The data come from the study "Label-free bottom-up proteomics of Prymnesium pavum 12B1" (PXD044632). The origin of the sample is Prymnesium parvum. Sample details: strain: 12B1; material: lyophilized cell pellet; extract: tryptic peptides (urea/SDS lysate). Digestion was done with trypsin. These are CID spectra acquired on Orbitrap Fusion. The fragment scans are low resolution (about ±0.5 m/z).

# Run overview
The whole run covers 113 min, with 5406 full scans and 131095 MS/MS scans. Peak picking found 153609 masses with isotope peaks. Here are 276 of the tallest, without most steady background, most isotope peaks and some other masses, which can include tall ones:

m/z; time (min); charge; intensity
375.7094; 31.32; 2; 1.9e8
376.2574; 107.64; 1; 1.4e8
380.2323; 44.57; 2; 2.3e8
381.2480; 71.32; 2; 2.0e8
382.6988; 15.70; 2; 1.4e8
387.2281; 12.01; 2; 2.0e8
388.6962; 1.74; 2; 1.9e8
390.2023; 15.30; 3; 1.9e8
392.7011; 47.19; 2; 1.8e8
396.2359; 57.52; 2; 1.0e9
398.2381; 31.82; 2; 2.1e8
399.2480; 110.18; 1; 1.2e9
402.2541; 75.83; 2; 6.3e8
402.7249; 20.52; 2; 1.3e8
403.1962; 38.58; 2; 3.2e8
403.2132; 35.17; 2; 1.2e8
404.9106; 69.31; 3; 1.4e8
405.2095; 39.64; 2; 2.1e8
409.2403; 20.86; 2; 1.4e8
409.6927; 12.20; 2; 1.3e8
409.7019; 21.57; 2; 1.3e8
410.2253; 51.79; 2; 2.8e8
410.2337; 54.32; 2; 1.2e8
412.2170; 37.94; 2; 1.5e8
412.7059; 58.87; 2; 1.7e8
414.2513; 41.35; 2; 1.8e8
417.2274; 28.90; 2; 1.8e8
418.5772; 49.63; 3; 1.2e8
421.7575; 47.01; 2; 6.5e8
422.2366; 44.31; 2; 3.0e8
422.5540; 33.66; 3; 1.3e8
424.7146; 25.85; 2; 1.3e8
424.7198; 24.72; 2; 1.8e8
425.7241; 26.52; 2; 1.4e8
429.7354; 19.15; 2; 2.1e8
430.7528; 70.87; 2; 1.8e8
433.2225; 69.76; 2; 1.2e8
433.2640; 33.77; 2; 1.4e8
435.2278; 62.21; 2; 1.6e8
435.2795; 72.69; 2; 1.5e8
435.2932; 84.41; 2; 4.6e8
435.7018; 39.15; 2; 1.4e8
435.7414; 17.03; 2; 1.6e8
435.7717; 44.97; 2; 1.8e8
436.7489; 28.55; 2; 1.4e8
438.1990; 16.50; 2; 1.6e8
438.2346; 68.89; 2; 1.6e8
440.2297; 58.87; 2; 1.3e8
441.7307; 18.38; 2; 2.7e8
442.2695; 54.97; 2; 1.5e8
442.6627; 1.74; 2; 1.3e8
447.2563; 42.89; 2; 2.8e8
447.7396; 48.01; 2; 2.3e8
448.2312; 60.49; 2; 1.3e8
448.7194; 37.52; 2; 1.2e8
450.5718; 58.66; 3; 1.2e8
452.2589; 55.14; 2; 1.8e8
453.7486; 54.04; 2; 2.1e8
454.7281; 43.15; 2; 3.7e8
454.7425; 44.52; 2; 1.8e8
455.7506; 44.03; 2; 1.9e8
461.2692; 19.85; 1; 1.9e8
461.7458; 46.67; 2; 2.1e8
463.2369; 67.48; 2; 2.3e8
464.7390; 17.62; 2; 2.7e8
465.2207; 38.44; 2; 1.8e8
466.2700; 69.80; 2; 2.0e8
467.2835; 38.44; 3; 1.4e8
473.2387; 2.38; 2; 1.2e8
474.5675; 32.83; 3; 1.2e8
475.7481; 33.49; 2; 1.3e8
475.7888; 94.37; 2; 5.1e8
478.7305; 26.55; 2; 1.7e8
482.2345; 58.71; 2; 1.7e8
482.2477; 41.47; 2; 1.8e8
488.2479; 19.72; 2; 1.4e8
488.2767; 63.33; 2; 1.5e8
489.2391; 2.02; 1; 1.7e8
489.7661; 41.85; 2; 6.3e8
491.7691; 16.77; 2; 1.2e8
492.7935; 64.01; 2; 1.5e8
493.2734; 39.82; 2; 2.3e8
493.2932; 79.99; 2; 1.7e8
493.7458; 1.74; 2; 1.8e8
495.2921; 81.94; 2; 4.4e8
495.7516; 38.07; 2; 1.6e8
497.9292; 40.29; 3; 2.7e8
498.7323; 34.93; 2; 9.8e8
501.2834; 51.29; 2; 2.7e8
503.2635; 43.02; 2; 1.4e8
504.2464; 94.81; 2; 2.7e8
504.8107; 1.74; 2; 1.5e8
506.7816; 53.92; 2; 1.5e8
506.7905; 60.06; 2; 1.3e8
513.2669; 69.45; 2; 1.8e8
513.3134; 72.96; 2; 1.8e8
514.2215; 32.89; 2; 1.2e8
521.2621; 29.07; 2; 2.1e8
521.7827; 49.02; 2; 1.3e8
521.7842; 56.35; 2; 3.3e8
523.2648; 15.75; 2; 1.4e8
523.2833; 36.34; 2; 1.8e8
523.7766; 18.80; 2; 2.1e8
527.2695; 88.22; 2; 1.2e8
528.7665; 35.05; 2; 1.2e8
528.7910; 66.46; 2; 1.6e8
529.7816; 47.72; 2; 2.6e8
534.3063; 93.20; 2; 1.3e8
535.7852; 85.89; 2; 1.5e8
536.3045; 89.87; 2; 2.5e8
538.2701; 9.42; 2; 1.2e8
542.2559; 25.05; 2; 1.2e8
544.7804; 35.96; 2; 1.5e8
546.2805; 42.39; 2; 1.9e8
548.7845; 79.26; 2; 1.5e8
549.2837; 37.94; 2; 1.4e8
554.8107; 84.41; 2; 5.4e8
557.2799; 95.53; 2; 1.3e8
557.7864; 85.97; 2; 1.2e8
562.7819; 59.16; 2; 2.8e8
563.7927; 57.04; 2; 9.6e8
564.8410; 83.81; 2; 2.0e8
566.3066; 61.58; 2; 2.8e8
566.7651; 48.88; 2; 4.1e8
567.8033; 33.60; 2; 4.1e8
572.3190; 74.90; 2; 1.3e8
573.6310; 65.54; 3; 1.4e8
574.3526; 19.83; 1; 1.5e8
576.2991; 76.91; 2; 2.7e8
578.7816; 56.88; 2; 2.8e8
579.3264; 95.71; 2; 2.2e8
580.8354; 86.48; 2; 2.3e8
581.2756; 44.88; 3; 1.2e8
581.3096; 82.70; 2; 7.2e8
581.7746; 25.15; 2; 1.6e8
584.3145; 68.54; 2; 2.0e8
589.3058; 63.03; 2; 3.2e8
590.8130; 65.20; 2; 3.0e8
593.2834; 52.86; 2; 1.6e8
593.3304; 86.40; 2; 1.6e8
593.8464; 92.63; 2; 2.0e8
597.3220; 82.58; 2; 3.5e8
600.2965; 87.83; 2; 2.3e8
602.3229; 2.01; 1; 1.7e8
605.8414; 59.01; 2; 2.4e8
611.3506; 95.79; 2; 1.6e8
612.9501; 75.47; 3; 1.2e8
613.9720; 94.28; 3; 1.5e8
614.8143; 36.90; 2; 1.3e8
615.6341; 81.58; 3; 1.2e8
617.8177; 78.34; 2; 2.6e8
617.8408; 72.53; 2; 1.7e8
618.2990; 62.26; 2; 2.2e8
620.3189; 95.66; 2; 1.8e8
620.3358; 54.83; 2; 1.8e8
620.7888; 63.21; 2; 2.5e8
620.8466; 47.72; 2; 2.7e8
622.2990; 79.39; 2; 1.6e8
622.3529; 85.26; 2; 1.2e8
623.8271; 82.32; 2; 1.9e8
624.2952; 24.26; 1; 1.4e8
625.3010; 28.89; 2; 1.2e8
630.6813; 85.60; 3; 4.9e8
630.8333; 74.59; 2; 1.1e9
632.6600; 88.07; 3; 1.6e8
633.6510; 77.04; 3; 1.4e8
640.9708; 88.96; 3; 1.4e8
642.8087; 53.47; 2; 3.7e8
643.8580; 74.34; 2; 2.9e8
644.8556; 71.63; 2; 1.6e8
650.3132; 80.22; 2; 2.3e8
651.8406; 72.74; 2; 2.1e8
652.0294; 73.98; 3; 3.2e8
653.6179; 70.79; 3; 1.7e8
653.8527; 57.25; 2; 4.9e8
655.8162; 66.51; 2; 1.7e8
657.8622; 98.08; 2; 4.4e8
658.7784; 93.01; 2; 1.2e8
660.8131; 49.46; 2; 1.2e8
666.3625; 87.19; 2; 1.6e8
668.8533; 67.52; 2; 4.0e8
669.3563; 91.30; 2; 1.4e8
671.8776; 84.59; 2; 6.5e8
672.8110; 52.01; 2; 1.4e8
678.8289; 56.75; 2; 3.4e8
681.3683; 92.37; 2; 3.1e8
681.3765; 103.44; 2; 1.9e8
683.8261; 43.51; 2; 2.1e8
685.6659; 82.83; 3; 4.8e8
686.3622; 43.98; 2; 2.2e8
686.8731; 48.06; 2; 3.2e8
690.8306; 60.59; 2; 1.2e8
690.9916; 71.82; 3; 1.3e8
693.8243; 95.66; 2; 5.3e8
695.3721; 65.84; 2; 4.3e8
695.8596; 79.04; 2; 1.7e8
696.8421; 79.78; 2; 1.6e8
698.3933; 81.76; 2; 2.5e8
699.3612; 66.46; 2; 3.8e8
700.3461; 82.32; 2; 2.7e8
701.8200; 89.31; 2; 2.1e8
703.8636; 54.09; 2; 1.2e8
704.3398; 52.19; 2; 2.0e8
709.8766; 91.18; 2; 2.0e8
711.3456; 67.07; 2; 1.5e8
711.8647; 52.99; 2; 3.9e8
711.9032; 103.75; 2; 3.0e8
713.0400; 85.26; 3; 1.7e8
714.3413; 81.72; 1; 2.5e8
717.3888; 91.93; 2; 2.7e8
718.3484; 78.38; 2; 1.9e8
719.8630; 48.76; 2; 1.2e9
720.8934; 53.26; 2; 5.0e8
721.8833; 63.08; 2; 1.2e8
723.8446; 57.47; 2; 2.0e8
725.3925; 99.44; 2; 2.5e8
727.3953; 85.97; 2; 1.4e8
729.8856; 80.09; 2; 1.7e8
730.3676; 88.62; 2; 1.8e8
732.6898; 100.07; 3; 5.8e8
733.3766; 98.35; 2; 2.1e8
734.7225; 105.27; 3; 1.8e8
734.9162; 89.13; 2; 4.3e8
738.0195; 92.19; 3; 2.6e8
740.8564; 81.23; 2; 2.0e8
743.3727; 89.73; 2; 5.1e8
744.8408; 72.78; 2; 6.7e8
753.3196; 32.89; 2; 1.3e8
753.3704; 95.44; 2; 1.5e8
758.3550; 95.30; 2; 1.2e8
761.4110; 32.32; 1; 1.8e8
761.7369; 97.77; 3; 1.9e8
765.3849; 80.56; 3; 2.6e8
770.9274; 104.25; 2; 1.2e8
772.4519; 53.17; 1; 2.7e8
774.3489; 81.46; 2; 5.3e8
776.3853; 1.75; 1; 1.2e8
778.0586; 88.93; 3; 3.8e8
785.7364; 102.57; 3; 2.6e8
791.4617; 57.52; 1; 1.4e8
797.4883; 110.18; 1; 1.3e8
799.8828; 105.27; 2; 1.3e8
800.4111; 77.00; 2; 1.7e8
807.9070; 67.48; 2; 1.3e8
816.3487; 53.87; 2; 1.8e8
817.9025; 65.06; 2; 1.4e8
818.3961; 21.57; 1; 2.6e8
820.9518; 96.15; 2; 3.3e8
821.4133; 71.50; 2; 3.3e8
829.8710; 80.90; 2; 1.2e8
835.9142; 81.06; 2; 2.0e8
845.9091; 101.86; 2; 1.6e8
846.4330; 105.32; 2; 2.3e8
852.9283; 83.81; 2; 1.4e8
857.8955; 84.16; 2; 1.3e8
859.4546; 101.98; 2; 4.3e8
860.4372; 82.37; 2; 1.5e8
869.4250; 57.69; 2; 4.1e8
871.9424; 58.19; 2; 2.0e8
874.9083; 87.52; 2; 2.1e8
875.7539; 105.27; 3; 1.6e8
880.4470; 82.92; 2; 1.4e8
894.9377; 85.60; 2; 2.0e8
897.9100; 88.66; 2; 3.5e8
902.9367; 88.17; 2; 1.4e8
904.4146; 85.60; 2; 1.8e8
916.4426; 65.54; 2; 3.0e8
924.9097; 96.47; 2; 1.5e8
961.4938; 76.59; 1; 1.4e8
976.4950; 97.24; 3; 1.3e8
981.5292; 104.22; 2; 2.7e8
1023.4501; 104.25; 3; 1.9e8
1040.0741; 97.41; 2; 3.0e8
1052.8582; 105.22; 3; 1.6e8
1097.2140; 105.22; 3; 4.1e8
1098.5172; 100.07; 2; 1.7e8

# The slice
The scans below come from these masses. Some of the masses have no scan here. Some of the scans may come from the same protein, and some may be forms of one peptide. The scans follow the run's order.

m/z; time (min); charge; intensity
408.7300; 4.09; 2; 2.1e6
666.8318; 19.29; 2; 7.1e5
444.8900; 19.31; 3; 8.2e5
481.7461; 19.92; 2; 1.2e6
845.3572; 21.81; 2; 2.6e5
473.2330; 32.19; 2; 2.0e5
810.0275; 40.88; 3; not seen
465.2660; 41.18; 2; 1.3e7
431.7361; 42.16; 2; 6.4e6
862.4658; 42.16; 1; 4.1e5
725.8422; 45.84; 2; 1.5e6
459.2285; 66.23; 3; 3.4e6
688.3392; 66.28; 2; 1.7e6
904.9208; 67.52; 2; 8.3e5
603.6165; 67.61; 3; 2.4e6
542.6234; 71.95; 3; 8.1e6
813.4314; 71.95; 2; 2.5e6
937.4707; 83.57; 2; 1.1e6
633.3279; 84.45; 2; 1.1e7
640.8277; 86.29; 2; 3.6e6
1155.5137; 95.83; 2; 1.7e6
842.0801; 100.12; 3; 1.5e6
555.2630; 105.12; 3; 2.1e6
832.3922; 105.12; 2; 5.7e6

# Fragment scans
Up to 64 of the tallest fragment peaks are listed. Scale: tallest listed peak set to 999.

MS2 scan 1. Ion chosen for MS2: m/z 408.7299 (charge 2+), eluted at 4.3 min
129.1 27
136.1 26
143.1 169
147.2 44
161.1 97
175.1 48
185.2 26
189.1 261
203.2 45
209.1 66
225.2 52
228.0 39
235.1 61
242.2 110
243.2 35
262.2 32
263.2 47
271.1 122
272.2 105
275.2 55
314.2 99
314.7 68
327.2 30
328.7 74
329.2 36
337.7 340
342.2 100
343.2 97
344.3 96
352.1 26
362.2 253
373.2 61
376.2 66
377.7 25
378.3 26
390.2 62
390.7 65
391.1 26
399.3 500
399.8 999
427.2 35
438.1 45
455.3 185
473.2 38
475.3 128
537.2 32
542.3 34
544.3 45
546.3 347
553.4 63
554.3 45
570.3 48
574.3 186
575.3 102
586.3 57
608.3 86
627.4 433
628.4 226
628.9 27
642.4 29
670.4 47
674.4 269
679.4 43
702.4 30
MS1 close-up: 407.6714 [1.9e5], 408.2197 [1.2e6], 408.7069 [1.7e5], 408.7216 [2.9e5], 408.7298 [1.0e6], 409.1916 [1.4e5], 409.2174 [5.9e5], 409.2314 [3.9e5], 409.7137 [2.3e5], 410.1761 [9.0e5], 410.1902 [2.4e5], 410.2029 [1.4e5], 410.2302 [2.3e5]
Best candidate: AAQALSQK - very high, 99%
From: Amine oxidase (PDS, A0A2H4YKL1)
Fragment annotation: 147.2 = y1+, 275.2 = y2+, 362.2 = y3+, 475.3 = y4+, 546.3 = y5+, 674.4 = y6+, 337.7 = y6++, 143.1 = b2+, 271.1 = b3+, 342.2 = b4+, 455.3 = b5+, 542.3 = b6+, 670.4 = b7+, 129.1 = y1-H2O+, 314.2 = a4+, 427.2 = a5+, 642.4 = a7+, 399.8 = parent-H2O++

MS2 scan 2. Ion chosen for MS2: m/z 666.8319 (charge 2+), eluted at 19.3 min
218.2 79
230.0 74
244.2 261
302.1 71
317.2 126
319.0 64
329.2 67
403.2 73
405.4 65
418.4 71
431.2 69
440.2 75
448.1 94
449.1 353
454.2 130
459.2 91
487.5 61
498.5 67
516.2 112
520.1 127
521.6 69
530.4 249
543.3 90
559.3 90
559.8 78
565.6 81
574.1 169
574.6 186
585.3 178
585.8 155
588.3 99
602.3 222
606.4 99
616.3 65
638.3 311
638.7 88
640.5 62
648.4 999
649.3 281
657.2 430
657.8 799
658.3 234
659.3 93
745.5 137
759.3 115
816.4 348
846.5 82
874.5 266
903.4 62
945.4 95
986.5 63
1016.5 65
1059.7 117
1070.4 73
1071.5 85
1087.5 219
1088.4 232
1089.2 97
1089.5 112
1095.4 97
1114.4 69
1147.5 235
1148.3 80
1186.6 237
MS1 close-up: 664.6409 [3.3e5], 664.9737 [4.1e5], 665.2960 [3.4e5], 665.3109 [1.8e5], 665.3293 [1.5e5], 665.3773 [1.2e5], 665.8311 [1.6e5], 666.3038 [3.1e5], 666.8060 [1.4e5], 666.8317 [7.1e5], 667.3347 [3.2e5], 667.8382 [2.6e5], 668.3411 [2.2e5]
Best candidate: GSEGKEEEAVAVK - very high, 99%
From: Kinase (AB1Y20_009056, A0AB34K0I0)
Fragment annotation: 317.2 = y3+, 487.5 = y5+, 616.3 = y6+, 745.5 = y7+, 874.5 = y8+, 1059.7 = y10+, 530.4 = y10++, 638.3 = y12++, 459.2 = b5+, 588.3 = b6+, 846.5 = b8+, 1016.5 = b10+, 1087.5 = b11+, 1186.6 = b12+, 1070.4 = b11-NH3+, 431.2 = a5+, 657.8 = parent-H2O++

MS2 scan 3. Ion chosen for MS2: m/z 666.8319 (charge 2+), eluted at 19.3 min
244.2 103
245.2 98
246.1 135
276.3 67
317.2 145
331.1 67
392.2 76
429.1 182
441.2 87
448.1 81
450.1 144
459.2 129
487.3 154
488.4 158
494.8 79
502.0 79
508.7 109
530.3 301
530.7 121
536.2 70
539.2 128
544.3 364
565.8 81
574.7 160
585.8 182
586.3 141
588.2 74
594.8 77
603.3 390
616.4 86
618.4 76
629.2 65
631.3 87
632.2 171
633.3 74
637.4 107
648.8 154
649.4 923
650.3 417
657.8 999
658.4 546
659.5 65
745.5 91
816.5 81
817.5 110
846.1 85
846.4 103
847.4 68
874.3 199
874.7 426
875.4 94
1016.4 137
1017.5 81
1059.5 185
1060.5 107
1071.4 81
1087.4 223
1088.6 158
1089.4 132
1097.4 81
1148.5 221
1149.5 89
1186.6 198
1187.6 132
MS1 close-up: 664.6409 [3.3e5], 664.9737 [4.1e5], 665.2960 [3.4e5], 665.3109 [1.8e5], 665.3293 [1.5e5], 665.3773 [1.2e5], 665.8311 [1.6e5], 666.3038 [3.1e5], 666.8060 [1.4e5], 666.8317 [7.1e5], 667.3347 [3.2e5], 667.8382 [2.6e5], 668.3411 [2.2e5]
The same precursor as scan 2 and at about the same time. Recurring here: that scan's b12+, y3+, y5+, y6+, y7+, y8+, y10+ and y10++.
Best candidate: GSEGKEEEAVAVK - very high, 99%
From: Kinase (AB1Y20_009056, A0AB34K0I0)
Fragment annotation: 317.2 = y3+, 487.3 = y5+, 616.4 = y6+, 745.5 = y7+, 874.3 = y8+, 502.0 = y9++, 1059.5 = y10+, 530.3 = y10++, 594.8 = y11++, 331.1 = b4+, 459.2 = b5+, 588.2 = b6+, 846.4 = b8+, 1016.4 = b10+, 1087.4 = b11+, 544.3 = b11++, 1186.6 = b12+, 629.2 = y12-H2O++, 441.2 = b5-H2O+, 246.1 = y2+ or a3+, 657.8 = parent-H2O++, 847.4 = b8+ iso1, 1017.5 = b10+ iso1, 1060.5 = y10+ iso1, 1088.6 = b11+ iso1, 1187.6 = b12+ iso1

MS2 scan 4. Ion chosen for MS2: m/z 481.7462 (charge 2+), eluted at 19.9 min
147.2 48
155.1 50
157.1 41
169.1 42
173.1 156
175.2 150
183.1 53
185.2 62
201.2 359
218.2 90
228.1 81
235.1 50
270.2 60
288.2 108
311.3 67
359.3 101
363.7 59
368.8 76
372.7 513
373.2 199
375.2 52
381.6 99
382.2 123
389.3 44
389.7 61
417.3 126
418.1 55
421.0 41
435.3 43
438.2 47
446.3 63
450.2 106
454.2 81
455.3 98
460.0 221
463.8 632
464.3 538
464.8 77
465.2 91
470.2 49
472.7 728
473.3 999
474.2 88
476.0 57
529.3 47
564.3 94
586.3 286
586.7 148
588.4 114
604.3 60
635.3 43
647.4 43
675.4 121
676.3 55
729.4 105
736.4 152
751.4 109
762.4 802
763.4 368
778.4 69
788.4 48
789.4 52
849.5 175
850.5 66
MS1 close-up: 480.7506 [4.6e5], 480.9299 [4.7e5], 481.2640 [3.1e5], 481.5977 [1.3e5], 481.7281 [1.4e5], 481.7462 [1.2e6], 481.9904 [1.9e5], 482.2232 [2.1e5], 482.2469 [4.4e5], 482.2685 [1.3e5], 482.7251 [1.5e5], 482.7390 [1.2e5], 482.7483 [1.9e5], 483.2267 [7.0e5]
Best candidate: LSSSNDAIR - very high, 99%
From: Kinase (AB1Y20_009056, A0AB34K0I0)
Fragment annotation: 175.2 = y1+, 359.3 = y3+, 588.4 = y5+, 762.4 = y7+, 381.6 = y7++, 849.5 = y8+, 201.2 = b2+, 375.2 = b4+, 604.3 = b6+, 788.4 = b8+, 157.1 = y1-H2O+, 183.1 = b2-H2O+, 586.3 = b6-H2O+, 173.1 = a2+, 647.4 = a7+, 288.2 = b3+ or y2+, 675.4 = y6+ or b7+, 472.7 = parent-H2O++, 763.4 = y7+ iso1, 850.5 = y8+ iso1

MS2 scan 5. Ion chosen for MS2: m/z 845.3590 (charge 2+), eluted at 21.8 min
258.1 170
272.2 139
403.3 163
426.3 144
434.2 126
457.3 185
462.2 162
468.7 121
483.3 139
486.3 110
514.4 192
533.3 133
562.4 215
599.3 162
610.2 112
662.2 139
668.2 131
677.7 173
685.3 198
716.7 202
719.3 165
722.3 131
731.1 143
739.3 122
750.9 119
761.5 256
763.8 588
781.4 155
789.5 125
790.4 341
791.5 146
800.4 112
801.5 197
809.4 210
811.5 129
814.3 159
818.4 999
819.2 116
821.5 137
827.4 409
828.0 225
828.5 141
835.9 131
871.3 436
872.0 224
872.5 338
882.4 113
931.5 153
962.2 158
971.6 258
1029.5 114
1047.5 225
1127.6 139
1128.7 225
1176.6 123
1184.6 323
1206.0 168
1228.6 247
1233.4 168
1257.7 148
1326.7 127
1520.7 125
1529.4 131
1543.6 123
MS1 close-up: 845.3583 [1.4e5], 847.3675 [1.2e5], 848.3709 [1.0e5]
Best candidate: AGEQAGEEQAGEAGEEK - very high, 99%
From: Uncharacterized protein (AB1Y20_001951, A0AB34J903)
Fragment annotation: 462.2 = y4+, 533.3 = y5+, 719.3 = y7+, 790.4 = y8+, 1047.5 = y10+, 1176.6 = y11+, 781.4 = y15++, 258.1 = b3+, 457.3 = b5+, 514.4 = b6+, 971.6 = b10+, 1228.6 = b13+, 1543.6 = b16+, 1029.5 = y10-H2O+, 882.4 = b9-H2O+, 486.3 = a6+, 791.5 = y8+ iso1

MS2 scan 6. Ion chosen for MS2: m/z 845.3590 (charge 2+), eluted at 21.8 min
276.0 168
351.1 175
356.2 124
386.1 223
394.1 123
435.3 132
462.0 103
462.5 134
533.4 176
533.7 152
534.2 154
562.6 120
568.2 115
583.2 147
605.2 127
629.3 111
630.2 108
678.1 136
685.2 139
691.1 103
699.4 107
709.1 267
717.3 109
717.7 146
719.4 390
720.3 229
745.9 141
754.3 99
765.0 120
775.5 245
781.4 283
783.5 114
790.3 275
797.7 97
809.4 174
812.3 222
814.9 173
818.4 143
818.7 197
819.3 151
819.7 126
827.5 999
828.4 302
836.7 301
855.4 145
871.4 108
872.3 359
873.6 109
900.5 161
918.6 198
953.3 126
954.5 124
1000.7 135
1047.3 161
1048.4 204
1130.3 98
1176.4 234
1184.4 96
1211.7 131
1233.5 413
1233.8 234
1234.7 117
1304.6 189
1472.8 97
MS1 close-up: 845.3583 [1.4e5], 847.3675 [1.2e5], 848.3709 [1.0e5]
Same precursor as scan 5 and at about the same time. The peaks in common include that scan's y4+, y5+, y7+, y8+, y11+ and y15++.
Best candidate: AGEQAGEEQAGEAGEEK - very high, 99%
From: Uncharacterized protein (AB1Y20_001951, A0AB34J903)
Fragment annotation: 276.0 = y2+, 462.5 = y4+, 533.4 = y5+, 719.4 = y7+, 790.3 = y8+, 918.6 = y9+, 1176.4 = y11+, 1233.5 = y12+, 1304.6 = y13+, 781.4 = y15++, 386.1 = b4+, 900.5 = b9+, 754.3 = b8-H2O+, 836.7 = parent-H2O++, 720.3 = y7+ iso1

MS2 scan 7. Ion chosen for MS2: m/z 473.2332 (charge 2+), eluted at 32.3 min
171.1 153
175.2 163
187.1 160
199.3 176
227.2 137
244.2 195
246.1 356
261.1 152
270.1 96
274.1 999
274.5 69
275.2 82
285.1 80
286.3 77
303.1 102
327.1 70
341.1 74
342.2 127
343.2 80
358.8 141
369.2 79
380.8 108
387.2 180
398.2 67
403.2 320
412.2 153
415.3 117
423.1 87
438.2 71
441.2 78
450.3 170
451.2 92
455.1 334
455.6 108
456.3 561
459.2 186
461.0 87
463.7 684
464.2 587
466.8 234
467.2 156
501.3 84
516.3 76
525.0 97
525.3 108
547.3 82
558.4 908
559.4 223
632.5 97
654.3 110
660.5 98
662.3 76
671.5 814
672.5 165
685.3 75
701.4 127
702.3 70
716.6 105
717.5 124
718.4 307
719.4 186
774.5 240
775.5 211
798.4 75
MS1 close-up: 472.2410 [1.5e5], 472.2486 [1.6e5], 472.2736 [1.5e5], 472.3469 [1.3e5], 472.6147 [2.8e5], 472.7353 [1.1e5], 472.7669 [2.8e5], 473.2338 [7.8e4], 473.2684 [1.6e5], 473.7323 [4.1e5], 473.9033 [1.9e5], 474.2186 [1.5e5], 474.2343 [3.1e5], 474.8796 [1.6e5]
Best candidate: ENDALEVR - very high, 99%
From: RING-type domain-containing protein (AB1Y20_007248, A0AB34IVJ6)
Fragment annotation: 175.2 = y1+, 274.1 = y2+, 403.2 = y3+, 516.3 = y4+, 244.2 = b2+, 685.3 = y6-NH3+, 798.4 = y7-H2O+, 227.2 = b2-NH3+, 341.1 = b3-H2O+, 342.2 = b3-NH3+, 412.2 = b4-H2O+, 525.3 = b5-H2O+, 654.3 = b6-H2O+, 464.2 = parent-H2O++

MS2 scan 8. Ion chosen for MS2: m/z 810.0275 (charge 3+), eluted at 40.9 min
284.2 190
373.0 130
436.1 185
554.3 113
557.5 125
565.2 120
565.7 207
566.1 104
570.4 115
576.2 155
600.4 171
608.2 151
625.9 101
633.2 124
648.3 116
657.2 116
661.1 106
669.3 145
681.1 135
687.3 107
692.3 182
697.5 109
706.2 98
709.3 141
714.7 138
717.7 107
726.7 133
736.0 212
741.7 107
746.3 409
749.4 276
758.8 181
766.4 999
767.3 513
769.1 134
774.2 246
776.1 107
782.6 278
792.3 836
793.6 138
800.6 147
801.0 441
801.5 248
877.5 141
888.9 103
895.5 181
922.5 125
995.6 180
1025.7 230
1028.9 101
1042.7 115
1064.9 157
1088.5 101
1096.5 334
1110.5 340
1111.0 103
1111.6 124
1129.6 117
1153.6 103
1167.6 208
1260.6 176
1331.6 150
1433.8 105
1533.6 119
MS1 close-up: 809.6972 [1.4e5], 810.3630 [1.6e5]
Best candidate: HAGGLSTSTDDSMATTQPDVGNHK as its M+1 isotope - high, 90%
From: Kinase (AB1Y20_009056, A0AB34K0I0)
Fragment annotation: 284.2 = y2+, 554.3 = y5+, 669.3 = y6+, 766.4 = y7+, 995.6 = y9+, 1096.5 = y10+, 1167.6 = y11+, 436.1 = b5+, 1129.6 = b12+, 565.7 = b12++, 1260.6 = b13+, 1331.6 = b14+, 1533.6 = b16+, 749.4 = y7-NH3+

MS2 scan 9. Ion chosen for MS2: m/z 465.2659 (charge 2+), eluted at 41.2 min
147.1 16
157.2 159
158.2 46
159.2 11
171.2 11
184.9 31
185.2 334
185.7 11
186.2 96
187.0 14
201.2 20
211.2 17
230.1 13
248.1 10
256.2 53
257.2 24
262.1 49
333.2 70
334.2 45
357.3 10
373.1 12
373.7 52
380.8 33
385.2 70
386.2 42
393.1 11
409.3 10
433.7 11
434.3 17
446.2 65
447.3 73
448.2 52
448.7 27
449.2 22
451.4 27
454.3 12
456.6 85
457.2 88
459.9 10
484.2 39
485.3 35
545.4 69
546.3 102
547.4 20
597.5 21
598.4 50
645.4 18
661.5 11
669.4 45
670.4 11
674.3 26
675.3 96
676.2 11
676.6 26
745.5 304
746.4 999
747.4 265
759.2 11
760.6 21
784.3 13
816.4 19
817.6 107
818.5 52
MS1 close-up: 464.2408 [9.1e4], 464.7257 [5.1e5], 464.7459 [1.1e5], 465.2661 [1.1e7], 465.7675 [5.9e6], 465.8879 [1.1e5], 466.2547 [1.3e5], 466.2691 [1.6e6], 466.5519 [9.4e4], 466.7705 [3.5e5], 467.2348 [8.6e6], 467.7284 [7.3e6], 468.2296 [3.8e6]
Best candidate: LAAEVIADK - very high, 99%
From: Amine oxidase (PDS, A0A2H4YKL1)
Fragment annotation: 262.1 = y2+, 333.2 = y3+, 446.2 = y4+, 545.4 = y5+, 745.5 = y7+, 185.2 = b2+, 256.2 = b3+, 385.2 = b4+, 484.2 = b5+, 597.5 = b6+, 157.2 = a2+, 456.6 = parent-H2O++, 457.2 = parent-NH3++

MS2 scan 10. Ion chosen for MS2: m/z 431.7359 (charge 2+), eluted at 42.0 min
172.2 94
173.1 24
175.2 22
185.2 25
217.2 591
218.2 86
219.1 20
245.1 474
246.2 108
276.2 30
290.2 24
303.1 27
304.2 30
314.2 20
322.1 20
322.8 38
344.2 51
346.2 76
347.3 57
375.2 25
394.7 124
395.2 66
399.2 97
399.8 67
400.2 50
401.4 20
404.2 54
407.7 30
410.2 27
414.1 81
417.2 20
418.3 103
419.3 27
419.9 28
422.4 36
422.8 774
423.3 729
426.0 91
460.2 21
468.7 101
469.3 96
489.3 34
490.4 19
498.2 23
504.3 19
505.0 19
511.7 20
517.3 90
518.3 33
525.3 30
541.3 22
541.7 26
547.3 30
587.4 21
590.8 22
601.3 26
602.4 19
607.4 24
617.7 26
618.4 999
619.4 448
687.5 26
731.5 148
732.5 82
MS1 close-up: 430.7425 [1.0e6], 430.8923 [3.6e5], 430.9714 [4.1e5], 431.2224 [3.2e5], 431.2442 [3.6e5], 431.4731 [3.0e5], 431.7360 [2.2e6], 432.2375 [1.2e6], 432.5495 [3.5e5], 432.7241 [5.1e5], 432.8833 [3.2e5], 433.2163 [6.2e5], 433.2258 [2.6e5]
Best candidate: MLTLQEK - high, 95%
From: Amine oxidase (PDS, A0A2H4YKL1)
Fragment annotation: 276.2 = y2+, 404.2 = y3+, 517.3 = y4+, 618.4 = y5+, 731.5 = y6+, 245.1 = b2+, 346.2 = b3+, 587.4 = b5+, 601.3 = y5-NH3+, 217.2 = a2+, 422.8 = parent-H2O++, 518.3 = y4+ iso1, 619.4 = y5+ iso1, 732.5 = y6+ iso1

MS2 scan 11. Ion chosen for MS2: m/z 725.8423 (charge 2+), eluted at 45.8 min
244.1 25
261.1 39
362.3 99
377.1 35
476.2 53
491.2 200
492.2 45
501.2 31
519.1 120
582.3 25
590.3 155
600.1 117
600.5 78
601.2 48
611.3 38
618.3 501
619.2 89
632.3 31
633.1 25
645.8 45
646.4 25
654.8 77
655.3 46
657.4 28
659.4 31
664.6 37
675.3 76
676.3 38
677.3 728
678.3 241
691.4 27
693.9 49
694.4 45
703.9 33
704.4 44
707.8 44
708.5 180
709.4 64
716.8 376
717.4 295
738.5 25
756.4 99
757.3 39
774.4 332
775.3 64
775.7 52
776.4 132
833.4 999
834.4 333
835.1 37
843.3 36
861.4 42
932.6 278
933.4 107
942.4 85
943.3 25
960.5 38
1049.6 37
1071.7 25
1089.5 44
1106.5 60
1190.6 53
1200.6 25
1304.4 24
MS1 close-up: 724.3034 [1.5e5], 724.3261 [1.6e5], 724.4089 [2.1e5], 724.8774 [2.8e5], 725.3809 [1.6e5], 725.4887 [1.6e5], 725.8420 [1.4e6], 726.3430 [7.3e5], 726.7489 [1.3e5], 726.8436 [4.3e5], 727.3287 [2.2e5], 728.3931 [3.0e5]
Best candidate: DATKM(ox)NGVVEEGGK - high, 95%
From: Kinase (AB1Y20_009056, A0AB34K0I0)
Fragment annotation: 261.1 = y3+, 519.1 = y5+, 618.3 = y6+, 717.4 = y7+, 774.4 = y8+, 582.3 = y11++, 677.3 = b6+, 833.4 = b8+, 932.6 = b9+, 1190.6 = b11+, 244.1 = y3-NH3+, 501.2 = y5-H2O+, 756.4 = y8-H2O+, 716.8 = parent-H2O++, 619.2 = y6+ iso1, 678.3 = b6+ iso1, 757.3 = y8-H2O+ iso1, 775.3 = y8+ iso1, 834.4 = b8+ iso1, 933.4 = b9+ iso1

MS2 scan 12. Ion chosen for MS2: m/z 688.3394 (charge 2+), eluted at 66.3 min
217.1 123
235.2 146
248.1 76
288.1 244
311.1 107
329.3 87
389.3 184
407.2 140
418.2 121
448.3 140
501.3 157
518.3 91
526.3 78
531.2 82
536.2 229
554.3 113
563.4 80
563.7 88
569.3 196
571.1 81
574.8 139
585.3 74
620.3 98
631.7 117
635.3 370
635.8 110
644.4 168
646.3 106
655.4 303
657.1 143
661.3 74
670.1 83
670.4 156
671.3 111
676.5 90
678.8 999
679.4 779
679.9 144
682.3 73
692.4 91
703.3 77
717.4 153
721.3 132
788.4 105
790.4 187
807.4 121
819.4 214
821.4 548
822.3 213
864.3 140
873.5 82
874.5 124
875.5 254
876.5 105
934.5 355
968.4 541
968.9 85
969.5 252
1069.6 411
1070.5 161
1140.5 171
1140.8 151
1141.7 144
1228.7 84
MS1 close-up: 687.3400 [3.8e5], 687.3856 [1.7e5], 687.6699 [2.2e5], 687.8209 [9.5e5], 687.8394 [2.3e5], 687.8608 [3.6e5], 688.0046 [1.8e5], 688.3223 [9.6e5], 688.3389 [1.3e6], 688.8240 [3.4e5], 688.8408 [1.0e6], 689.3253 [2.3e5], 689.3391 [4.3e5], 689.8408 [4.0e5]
Best candidate: LNTIDHLC(cam)FSR - very high, 99%
From: Amine oxidase (PDS, A0A2H4YKL1)
Fragment annotation: 569.3 = y4+, 682.3 = y5+, 819.4 = y6+, 934.5 = y7+, 574.8 = y9++, 329.3 = b3+, 807.4 = b7+, 311.1 = b3-H2O+, 676.5 = b6-H2O+, 790.4 = b7-NH3+, 679.4 = parent-H2O++

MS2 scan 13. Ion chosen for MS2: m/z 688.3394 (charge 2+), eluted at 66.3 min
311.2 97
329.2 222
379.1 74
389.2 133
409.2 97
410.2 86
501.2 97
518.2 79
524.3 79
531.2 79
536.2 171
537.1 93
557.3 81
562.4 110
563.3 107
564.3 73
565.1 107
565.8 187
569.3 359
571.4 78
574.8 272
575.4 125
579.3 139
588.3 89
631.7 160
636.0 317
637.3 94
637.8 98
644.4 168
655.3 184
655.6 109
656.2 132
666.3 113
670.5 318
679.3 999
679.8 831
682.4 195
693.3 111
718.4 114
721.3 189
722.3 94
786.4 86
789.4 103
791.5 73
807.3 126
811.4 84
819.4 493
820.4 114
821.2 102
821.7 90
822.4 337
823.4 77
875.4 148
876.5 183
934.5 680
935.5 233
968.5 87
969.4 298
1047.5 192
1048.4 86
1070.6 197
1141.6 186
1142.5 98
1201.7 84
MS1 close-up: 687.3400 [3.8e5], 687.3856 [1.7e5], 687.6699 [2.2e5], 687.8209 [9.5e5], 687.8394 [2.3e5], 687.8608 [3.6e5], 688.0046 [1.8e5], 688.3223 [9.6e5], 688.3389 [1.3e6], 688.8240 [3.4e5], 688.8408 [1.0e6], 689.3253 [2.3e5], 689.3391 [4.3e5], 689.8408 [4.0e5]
The same precursor as scan 12 and at about the same time. Shared peaks include that scan's b3+, b7+, y4+, y5+, y6+, y7+ and y9++.
Best candidate: LNTIDHLC(cam)FSR - very high, 99%
From: Amine oxidase (PDS, A0A2H4YKL1)
Fragment annotation: 409.2 = y3+, 569.3 = y4+, 682.4 = y5+, 819.4 = y6+, 934.5 = y7+, 1047.5 = y8+, 524.3 = y8++, 574.8 = y9++, 329.2 = b3+, 557.3 = b5+, 807.3 = b7+, 1201.7 = b10+, 311.2 = b3-H2O+, 789.4 = b7-H2O+, 679.3 = parent-H2O++, 820.4 = y6+ iso1, 935.5 = y7+ iso1, 1048.4 = y8+ iso1

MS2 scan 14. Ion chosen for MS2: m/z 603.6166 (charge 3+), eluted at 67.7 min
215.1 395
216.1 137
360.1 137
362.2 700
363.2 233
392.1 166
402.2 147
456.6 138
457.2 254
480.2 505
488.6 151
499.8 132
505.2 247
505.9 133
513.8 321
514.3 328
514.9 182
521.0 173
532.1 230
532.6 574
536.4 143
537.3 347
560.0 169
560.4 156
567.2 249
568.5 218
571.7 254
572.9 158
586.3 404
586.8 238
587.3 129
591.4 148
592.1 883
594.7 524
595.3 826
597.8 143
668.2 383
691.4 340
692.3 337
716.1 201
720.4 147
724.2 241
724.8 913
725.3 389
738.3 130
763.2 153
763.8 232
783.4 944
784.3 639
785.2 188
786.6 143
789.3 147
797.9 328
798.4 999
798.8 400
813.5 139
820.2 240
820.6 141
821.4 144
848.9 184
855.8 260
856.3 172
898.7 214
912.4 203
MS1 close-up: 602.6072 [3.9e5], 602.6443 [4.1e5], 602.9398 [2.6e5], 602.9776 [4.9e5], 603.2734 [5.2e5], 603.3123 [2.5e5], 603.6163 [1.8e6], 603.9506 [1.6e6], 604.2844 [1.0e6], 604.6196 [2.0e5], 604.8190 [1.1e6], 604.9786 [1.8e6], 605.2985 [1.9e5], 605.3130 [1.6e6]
Best candidate: VDFPKPNVEDTDNYR - very high, 99%
From: Amine oxidase (PDS, A0A2H4YKL1)
Fragment annotation: 567.2 = y4+, 668.2 = y5+, 783.4 = y6+, 912.4 = y7+, 457.2 = y7++, 724.8 = y12++, 797.9 = y13++, 532.6 = y13+++, 855.8 = y14++, 215.1 = b2+, 362.2 = b3+, 513.8 = b9++, 571.7 = b10++, 597.8 = parent-H2O+++, 363.2 = b3+ iso1

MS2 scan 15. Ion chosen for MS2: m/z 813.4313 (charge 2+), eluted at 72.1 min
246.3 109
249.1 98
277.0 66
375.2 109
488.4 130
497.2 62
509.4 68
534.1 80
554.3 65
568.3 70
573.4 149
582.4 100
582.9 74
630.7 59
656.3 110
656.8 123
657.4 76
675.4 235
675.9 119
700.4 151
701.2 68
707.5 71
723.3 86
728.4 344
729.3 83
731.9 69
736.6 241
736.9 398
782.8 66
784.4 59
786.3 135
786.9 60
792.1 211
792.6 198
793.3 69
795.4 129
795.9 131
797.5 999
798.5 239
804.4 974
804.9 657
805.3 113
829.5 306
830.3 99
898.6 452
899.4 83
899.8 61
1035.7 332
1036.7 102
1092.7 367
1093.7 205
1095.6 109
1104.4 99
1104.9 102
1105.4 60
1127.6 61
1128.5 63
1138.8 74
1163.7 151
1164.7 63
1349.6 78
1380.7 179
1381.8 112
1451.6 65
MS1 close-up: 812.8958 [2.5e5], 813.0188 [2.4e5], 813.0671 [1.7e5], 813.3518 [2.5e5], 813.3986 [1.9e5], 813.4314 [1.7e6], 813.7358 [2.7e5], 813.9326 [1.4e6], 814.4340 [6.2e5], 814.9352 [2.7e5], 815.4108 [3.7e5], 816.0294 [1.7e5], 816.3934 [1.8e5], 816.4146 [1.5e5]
Best candidate: YLADAGHTPLVLEAR - very high, 99%
From: Amine oxidase (PDS, A0A2H4YKL1)
Fragment annotation: 246.3 = y2+, 375.2 = y3+, 488.4 = y4+, 700.4 = y6+, 797.5 = y7+, 898.6 = y8+, 1035.7 = y9+, 1092.7 = y10+, 1163.7 = y11+, 582.4 = y11++, 1349.6 = y13+, 675.4 = y13++, 731.9 = y14++, 728.4 = b7+, 829.5 = b8+, 1138.8 = b11+, 1380.7 = b13+, 509.4 = y9-H2O++, 249.1 = a2+, 573.4 = b6-H2O+ or y11-H2O++, 804.4 = parent-H2O++, 729.3 = b7+ iso1, 798.5 = y7+ iso1, 830.3 = b8+ iso1, 899.4 = y8+ iso1, 1036.7 = y9+ iso1, 1093.7 = y10+ iso1, 1164.7 = y11+ iso1, 1381.8 = b13+ iso1

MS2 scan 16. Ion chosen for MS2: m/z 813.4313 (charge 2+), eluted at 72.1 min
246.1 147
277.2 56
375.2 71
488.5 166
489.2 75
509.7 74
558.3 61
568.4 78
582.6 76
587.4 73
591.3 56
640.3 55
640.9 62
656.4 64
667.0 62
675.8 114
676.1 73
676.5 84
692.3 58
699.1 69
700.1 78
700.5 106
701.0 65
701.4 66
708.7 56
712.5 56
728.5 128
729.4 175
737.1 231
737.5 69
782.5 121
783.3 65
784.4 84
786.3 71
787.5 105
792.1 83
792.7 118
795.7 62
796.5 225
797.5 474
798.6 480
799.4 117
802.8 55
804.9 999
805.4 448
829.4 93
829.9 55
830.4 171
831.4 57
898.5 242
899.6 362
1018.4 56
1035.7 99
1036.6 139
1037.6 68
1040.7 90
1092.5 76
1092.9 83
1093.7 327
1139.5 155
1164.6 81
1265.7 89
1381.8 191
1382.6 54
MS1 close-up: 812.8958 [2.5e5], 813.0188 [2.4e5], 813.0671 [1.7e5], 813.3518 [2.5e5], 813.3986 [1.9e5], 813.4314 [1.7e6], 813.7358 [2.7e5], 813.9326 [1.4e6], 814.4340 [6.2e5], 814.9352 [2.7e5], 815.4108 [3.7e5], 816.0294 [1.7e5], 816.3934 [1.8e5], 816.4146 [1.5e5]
Same precursor as scan 15 and at about the same time. The peaks in common include scan 15's y3+, y4+, y6+, y7+, y8+, y9+, y10+ and y11++.
Best candidate: YLADAGHTPLVLEAR - very high, 99%
From: Amine oxidase (PDS, A0A2H4YKL1)
Fragment annotation: 246.1 = y2+, 375.2 = y3+, 488.5 = y4+, 587.4 = y5+, 700.5 = y6+, 797.5 = y7+, 898.5 = y8+, 1035.7 = y9+, 1092.5 = y10+, 582.6 = y11++, 277.2 = b2+, 591.3 = b6+, 829.4 = b8+

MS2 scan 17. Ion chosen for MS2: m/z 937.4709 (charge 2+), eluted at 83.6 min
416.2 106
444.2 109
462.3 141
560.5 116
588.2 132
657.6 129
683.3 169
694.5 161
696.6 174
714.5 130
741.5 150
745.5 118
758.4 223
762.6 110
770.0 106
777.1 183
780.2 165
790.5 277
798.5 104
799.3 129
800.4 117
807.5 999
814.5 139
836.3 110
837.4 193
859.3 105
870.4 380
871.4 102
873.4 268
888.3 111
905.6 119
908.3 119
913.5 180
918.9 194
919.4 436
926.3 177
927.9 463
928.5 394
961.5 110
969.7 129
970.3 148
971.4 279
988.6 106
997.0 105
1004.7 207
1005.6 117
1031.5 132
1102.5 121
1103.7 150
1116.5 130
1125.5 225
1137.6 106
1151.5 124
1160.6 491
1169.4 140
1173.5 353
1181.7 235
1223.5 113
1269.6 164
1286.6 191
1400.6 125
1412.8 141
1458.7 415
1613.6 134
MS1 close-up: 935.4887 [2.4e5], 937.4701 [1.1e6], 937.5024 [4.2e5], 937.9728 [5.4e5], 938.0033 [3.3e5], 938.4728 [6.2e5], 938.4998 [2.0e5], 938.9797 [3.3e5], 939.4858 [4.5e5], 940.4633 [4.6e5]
Best candidate: LFPTEIANDDRWPATK - very high, 99%
From: Amine oxidase (PDS, A0A2H4YKL1)
Fragment annotation: 416.2 = y4+, 758.4 = y6+, 873.4 = y7+, 988.6 = y8+, 1102.5 = y9+, 1173.5 = y10+, 1286.6 = y11+, 807.5 = y14++, 588.2 = b5+, 1116.5 = b10+, 1458.7 = b12+, 971.4 = y8-NH3+, 683.3 = b6-H2O+, 928.5 = parent-H2O++

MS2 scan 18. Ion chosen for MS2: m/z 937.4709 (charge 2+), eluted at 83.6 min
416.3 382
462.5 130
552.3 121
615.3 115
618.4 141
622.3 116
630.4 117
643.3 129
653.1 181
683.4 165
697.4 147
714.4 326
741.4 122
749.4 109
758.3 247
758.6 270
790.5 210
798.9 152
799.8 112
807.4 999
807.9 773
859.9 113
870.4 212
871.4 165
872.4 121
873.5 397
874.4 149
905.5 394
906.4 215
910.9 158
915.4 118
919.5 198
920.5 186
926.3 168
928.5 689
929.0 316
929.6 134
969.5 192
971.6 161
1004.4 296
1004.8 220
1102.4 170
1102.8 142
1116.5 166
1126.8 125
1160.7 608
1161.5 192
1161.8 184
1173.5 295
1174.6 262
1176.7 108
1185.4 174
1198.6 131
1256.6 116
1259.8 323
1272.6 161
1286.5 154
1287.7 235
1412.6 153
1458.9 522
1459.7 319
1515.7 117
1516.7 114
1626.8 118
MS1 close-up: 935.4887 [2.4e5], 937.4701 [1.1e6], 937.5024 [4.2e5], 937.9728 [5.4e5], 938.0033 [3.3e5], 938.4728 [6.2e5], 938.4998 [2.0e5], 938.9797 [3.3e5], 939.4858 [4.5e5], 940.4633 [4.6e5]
Same precursor as scan 17 and at about the same time. Shared peaks include that scan's b12+, y4+, y6+, y7+, y9+, y10+, y11+ and y14++.
Best candidate: LFPTEIANDDRWPATK - very high, 99%
From: Amine oxidase (PDS, A0A2H4YKL1)
Fragment annotation: 416.3 = y4+, 758.6 = y6+, 873.5 = y7+, 1102.4 = y9+, 1173.5 = y10+, 1286.5 = y11+, 807.4 = y14++, 1116.5 = b10+, 1272.6 = b11+, 1458.9 = b12+, 1626.8 = b14+, 741.4 = y6-NH3+, 683.4 = b6-H2O+, 928.5 = parent-H2O++, 874.4 = y7+ iso1, 1174.6 = y10+ iso1, 1459.7 = b12+ iso1

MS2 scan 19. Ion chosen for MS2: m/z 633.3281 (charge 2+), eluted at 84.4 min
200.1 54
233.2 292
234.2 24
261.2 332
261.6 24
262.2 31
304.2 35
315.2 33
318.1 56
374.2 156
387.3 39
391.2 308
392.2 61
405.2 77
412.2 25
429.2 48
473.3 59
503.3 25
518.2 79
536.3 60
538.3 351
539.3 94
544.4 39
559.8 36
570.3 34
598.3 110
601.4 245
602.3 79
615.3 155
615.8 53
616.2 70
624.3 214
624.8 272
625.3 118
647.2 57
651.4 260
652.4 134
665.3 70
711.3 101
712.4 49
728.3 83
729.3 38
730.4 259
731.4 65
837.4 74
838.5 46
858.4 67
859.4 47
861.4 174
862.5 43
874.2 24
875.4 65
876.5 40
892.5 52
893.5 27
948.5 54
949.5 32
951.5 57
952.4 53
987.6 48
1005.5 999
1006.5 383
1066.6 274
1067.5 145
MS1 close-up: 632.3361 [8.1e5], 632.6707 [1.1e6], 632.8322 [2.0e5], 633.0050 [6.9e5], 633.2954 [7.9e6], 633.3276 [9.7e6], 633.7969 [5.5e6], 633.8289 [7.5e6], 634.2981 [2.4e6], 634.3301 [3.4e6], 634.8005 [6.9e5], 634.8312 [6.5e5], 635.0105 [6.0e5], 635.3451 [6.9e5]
Best candidate: FLGSMEGAVLGGK - very high, 99%
From: Amine oxidase (PDS, A0A2H4YKL1)
Fragment annotation: 374.2 = y4+, 473.3 = y5+, 544.4 = y6+, 601.4 = y7+, 730.4 = y8+, 861.4 = y9+, 948.5 = y10+, 1005.5 = y11+, 318.1 = b3+, 405.2 = b4+, 536.3 = b5+, 665.3 = b6+, 892.5 = b9+, 387.3 = b4-H2O+, 518.2 = b5-H2O+, 647.2 = b6-H2O+, 233.2 = a2+, 261.2 = y3+ or b2+, 624.3 = parent-H2O++, 602.3 = y7+ iso1, 731.4 = y8+ iso1, 862.5 = y9+ iso1, 893.5 = b9+ iso1, 949.5 = y10+ iso1, 1006.5 = y11+ iso1

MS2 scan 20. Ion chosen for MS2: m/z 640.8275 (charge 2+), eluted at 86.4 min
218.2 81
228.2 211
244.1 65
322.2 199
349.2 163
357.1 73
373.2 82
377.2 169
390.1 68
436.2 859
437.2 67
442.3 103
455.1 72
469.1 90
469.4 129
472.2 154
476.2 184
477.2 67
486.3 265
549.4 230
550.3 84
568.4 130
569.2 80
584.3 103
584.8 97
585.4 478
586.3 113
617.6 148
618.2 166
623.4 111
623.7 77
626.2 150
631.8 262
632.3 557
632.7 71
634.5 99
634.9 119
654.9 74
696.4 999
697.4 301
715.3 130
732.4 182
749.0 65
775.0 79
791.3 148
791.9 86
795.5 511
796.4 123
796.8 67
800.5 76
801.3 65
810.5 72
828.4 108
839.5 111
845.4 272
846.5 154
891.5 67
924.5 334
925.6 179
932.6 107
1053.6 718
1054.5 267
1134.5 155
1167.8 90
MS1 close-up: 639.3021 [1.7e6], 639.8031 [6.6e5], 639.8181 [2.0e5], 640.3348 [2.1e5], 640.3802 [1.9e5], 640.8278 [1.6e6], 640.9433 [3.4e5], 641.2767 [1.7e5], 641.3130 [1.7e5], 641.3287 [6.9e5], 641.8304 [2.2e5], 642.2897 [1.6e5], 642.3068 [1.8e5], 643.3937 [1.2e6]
Best candidate: INEEVFISMAK - very high, 99%
From: Amine oxidase (PDS, A0A2H4YKL1)
Fragment annotation: 218.2 = y2+, 349.2 = y3+, 436.2 = y4+, 549.4 = y5+, 696.4 = y6+, 795.5 = y7+, 924.5 = y8+, 1053.6 = y9+, 1167.8 = y10+, 584.3 = y10++, 228.2 = b2+, 486.3 = b4+, 585.4 = b5+, 732.4 = b6+, 845.4 = b7+, 932.6 = b8+, 1134.5 = b10+, 568.4 = b5-NH3+, 828.4 = b7-NH3+, 632.3 = parent-H2O++, 437.2 = y4+ iso1, 550.3 = y5+ iso1, 586.3 = b5+ iso1, 697.4 = y6+ iso1, 796.4 = y7+ iso1, 846.5 = b7+ iso1, 925.6 = y8+ iso1, 1054.5 = y9+ iso1

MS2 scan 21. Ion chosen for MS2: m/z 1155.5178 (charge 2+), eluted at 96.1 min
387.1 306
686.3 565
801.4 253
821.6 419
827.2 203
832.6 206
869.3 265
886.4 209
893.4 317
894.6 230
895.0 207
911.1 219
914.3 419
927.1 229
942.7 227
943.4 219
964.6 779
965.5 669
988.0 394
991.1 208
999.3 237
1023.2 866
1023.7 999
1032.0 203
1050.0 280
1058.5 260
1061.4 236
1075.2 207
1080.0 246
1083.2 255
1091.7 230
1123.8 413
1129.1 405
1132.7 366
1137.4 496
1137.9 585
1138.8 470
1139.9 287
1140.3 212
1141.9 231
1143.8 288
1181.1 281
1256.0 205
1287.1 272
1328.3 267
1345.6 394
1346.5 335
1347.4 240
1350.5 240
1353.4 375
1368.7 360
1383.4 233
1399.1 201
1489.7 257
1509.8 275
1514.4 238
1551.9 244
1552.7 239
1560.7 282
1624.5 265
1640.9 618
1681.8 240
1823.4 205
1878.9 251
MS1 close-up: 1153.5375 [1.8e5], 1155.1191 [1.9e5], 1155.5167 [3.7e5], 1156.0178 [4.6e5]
Best candidate: FLNEDNGLQM(ox)AFLDGNQPDR - high, 90%
From: Amine oxidase (PDS, A0A2H4YKL1)
Fragment annotation: 387.1 = y3+, 686.3 = y6+, 801.4 = y7+, 914.3 = y8+, 1061.4 = y9+, 1132.7 = y10+, 1509.8 = b13+, 1624.5 = b14+, 1681.8 = b15+, 1560.7 = y14-NH3+, 895.0 = y16-H2O++, 886.4 = b8-NH3+

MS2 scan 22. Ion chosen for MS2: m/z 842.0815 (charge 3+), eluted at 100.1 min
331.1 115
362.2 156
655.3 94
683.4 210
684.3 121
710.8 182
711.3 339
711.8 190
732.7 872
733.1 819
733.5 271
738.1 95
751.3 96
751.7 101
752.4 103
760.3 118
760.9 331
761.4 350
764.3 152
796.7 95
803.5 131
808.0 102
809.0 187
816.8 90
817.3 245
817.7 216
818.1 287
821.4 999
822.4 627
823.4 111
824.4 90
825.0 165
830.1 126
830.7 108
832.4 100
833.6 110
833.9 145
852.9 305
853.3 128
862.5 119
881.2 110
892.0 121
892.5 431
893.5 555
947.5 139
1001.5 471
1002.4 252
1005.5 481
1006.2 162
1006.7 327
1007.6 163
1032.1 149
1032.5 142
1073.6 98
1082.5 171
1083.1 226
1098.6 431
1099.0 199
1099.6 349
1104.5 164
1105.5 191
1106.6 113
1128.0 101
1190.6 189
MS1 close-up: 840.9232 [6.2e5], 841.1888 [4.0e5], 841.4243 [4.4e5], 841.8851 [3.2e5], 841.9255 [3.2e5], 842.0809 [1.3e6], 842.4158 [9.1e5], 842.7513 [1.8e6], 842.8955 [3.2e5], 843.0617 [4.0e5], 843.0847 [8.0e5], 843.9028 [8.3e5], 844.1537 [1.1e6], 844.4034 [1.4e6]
Best candidate: YRPSQETPISNFVLAGDWTSQK - high, 90%
From: Amine oxidase (PDS, A0A2H4YKL1)
Fragment annotation: 362.2 = y3+, 764.3 = y6+, 821.4 = y7+, 892.5 = y8+, 1005.5 = y9+, 1104.5 = y10+, 683.4 = y12++, 761.4 = b6+, 862.5 = b7+, 711.3 = b12++, 760.3 = b13++, 817.3 = b14++, 852.9 = b15++, 881.2 = b16++, 808.0 = b14-H2O++, 822.4 = y7+ iso1

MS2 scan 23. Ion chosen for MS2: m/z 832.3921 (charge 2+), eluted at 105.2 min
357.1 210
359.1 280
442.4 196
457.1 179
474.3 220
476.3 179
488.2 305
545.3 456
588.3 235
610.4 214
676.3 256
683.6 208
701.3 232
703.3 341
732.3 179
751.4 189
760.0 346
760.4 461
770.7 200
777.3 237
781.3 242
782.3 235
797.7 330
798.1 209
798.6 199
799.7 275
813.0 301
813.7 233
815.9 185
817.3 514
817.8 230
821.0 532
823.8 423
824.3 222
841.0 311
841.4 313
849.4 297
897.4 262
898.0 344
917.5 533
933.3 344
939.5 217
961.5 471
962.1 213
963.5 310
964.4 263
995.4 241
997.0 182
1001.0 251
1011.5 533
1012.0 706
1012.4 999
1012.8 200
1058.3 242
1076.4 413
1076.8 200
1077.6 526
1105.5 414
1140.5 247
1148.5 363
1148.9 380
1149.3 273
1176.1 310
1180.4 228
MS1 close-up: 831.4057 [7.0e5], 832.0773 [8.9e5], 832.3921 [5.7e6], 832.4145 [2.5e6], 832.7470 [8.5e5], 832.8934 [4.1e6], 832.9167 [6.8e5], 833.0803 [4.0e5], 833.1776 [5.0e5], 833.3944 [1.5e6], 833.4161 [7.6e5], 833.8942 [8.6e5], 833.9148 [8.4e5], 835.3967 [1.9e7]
Best candidate: TDEEIIDATMGELAR - very high, 99%
From: Amine oxidase (PDS, A0A2H4YKL1)
Fragment annotation: 359.1 = y3+, 488.2 = y4+, 545.3 = y5+, 676.3 = y6+, 777.3 = y7+, 963.5 = y9+, 1076.4 = y10+, 701.3 = b6+, 457.1 = b4-H2O+

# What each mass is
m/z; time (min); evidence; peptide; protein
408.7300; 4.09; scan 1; AAQALSQK; PDS
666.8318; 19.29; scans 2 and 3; GSEGKEEEAVAVK; Kinase (A0AB34K0I0)
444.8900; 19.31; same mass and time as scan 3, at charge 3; GSEGKEEEAVAVK; Kinase (A0AB34K0I0)
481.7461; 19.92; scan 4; LSSSNDAIR; Kinase (A0AB34K0I0)
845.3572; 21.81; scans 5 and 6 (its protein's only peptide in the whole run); AGEQAGEEQAGEAGEEK; Uncharacterized protein (A0AB34J903) (rests on one peptide)
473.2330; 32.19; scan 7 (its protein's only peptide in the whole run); ENDALEVR; RING-type domain-containing protein (A0AB34IVJ6) (rests on one peptide)
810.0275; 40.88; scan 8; HAGGLSTSTDDSMATTQPDVGNHK as its M+1 isotope; Kinase (A0AB34K0I0)
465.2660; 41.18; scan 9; LAAEVIADK; PDS
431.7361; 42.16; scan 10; MLTLQEK; PDS
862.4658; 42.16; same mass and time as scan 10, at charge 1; MLTLQEK; PDS
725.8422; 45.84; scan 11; DATKM(ox)NGVVEEGGK; Kinase (A0AB34K0I0)
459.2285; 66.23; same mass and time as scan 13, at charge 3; LNTIDHLC(cam)FSR; PDS
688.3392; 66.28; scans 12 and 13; LNTIDHLC(cam)FSR; PDS
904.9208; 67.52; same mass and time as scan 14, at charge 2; VDFPKPNVEDTDNYR; PDS
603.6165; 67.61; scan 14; VDFPKPNVEDTDNYR; PDS
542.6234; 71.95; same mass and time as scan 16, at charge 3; YLADAGHTPLVLEAR; PDS
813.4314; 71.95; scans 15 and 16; YLADAGHTPLVLEAR; PDS
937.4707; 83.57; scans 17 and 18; LFPTEIANDDRWPATK; PDS
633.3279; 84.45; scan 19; FLGSMEGAVLGGK; PDS
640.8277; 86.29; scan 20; INEEVFISMAK; PDS
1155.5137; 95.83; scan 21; FLNEDNGLQM(ox)AFLDGNQPDR; PDS
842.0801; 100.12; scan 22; YRPSQETPISNFVLAGDWTSQK; PDS
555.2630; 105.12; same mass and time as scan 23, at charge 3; TDEEIIDATMGELAR; PDS
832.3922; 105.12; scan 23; TDEEIIDATMGELAR; PDS

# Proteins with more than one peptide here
- Scans 1, 9, 10, 12, 13, 14, 15, 16, 17, 18, 19, 20, 21, 22 and 23: 12 peptides of Amine oxidase (PDS, A0A2H4YKL1). These scans cover residues 38-60, 88-102, 190-196, 235-245, 267-286, 380-390, 436-466 and 498-541 of its 621 residues.
- Scans 2, 3, 4, 8 and 11: 4 peptides of Kinase (AB1Y20_009056, A0AB34K0I0). These scans cover residues 12-35, 96-104 and 264-290 of its 617 residues.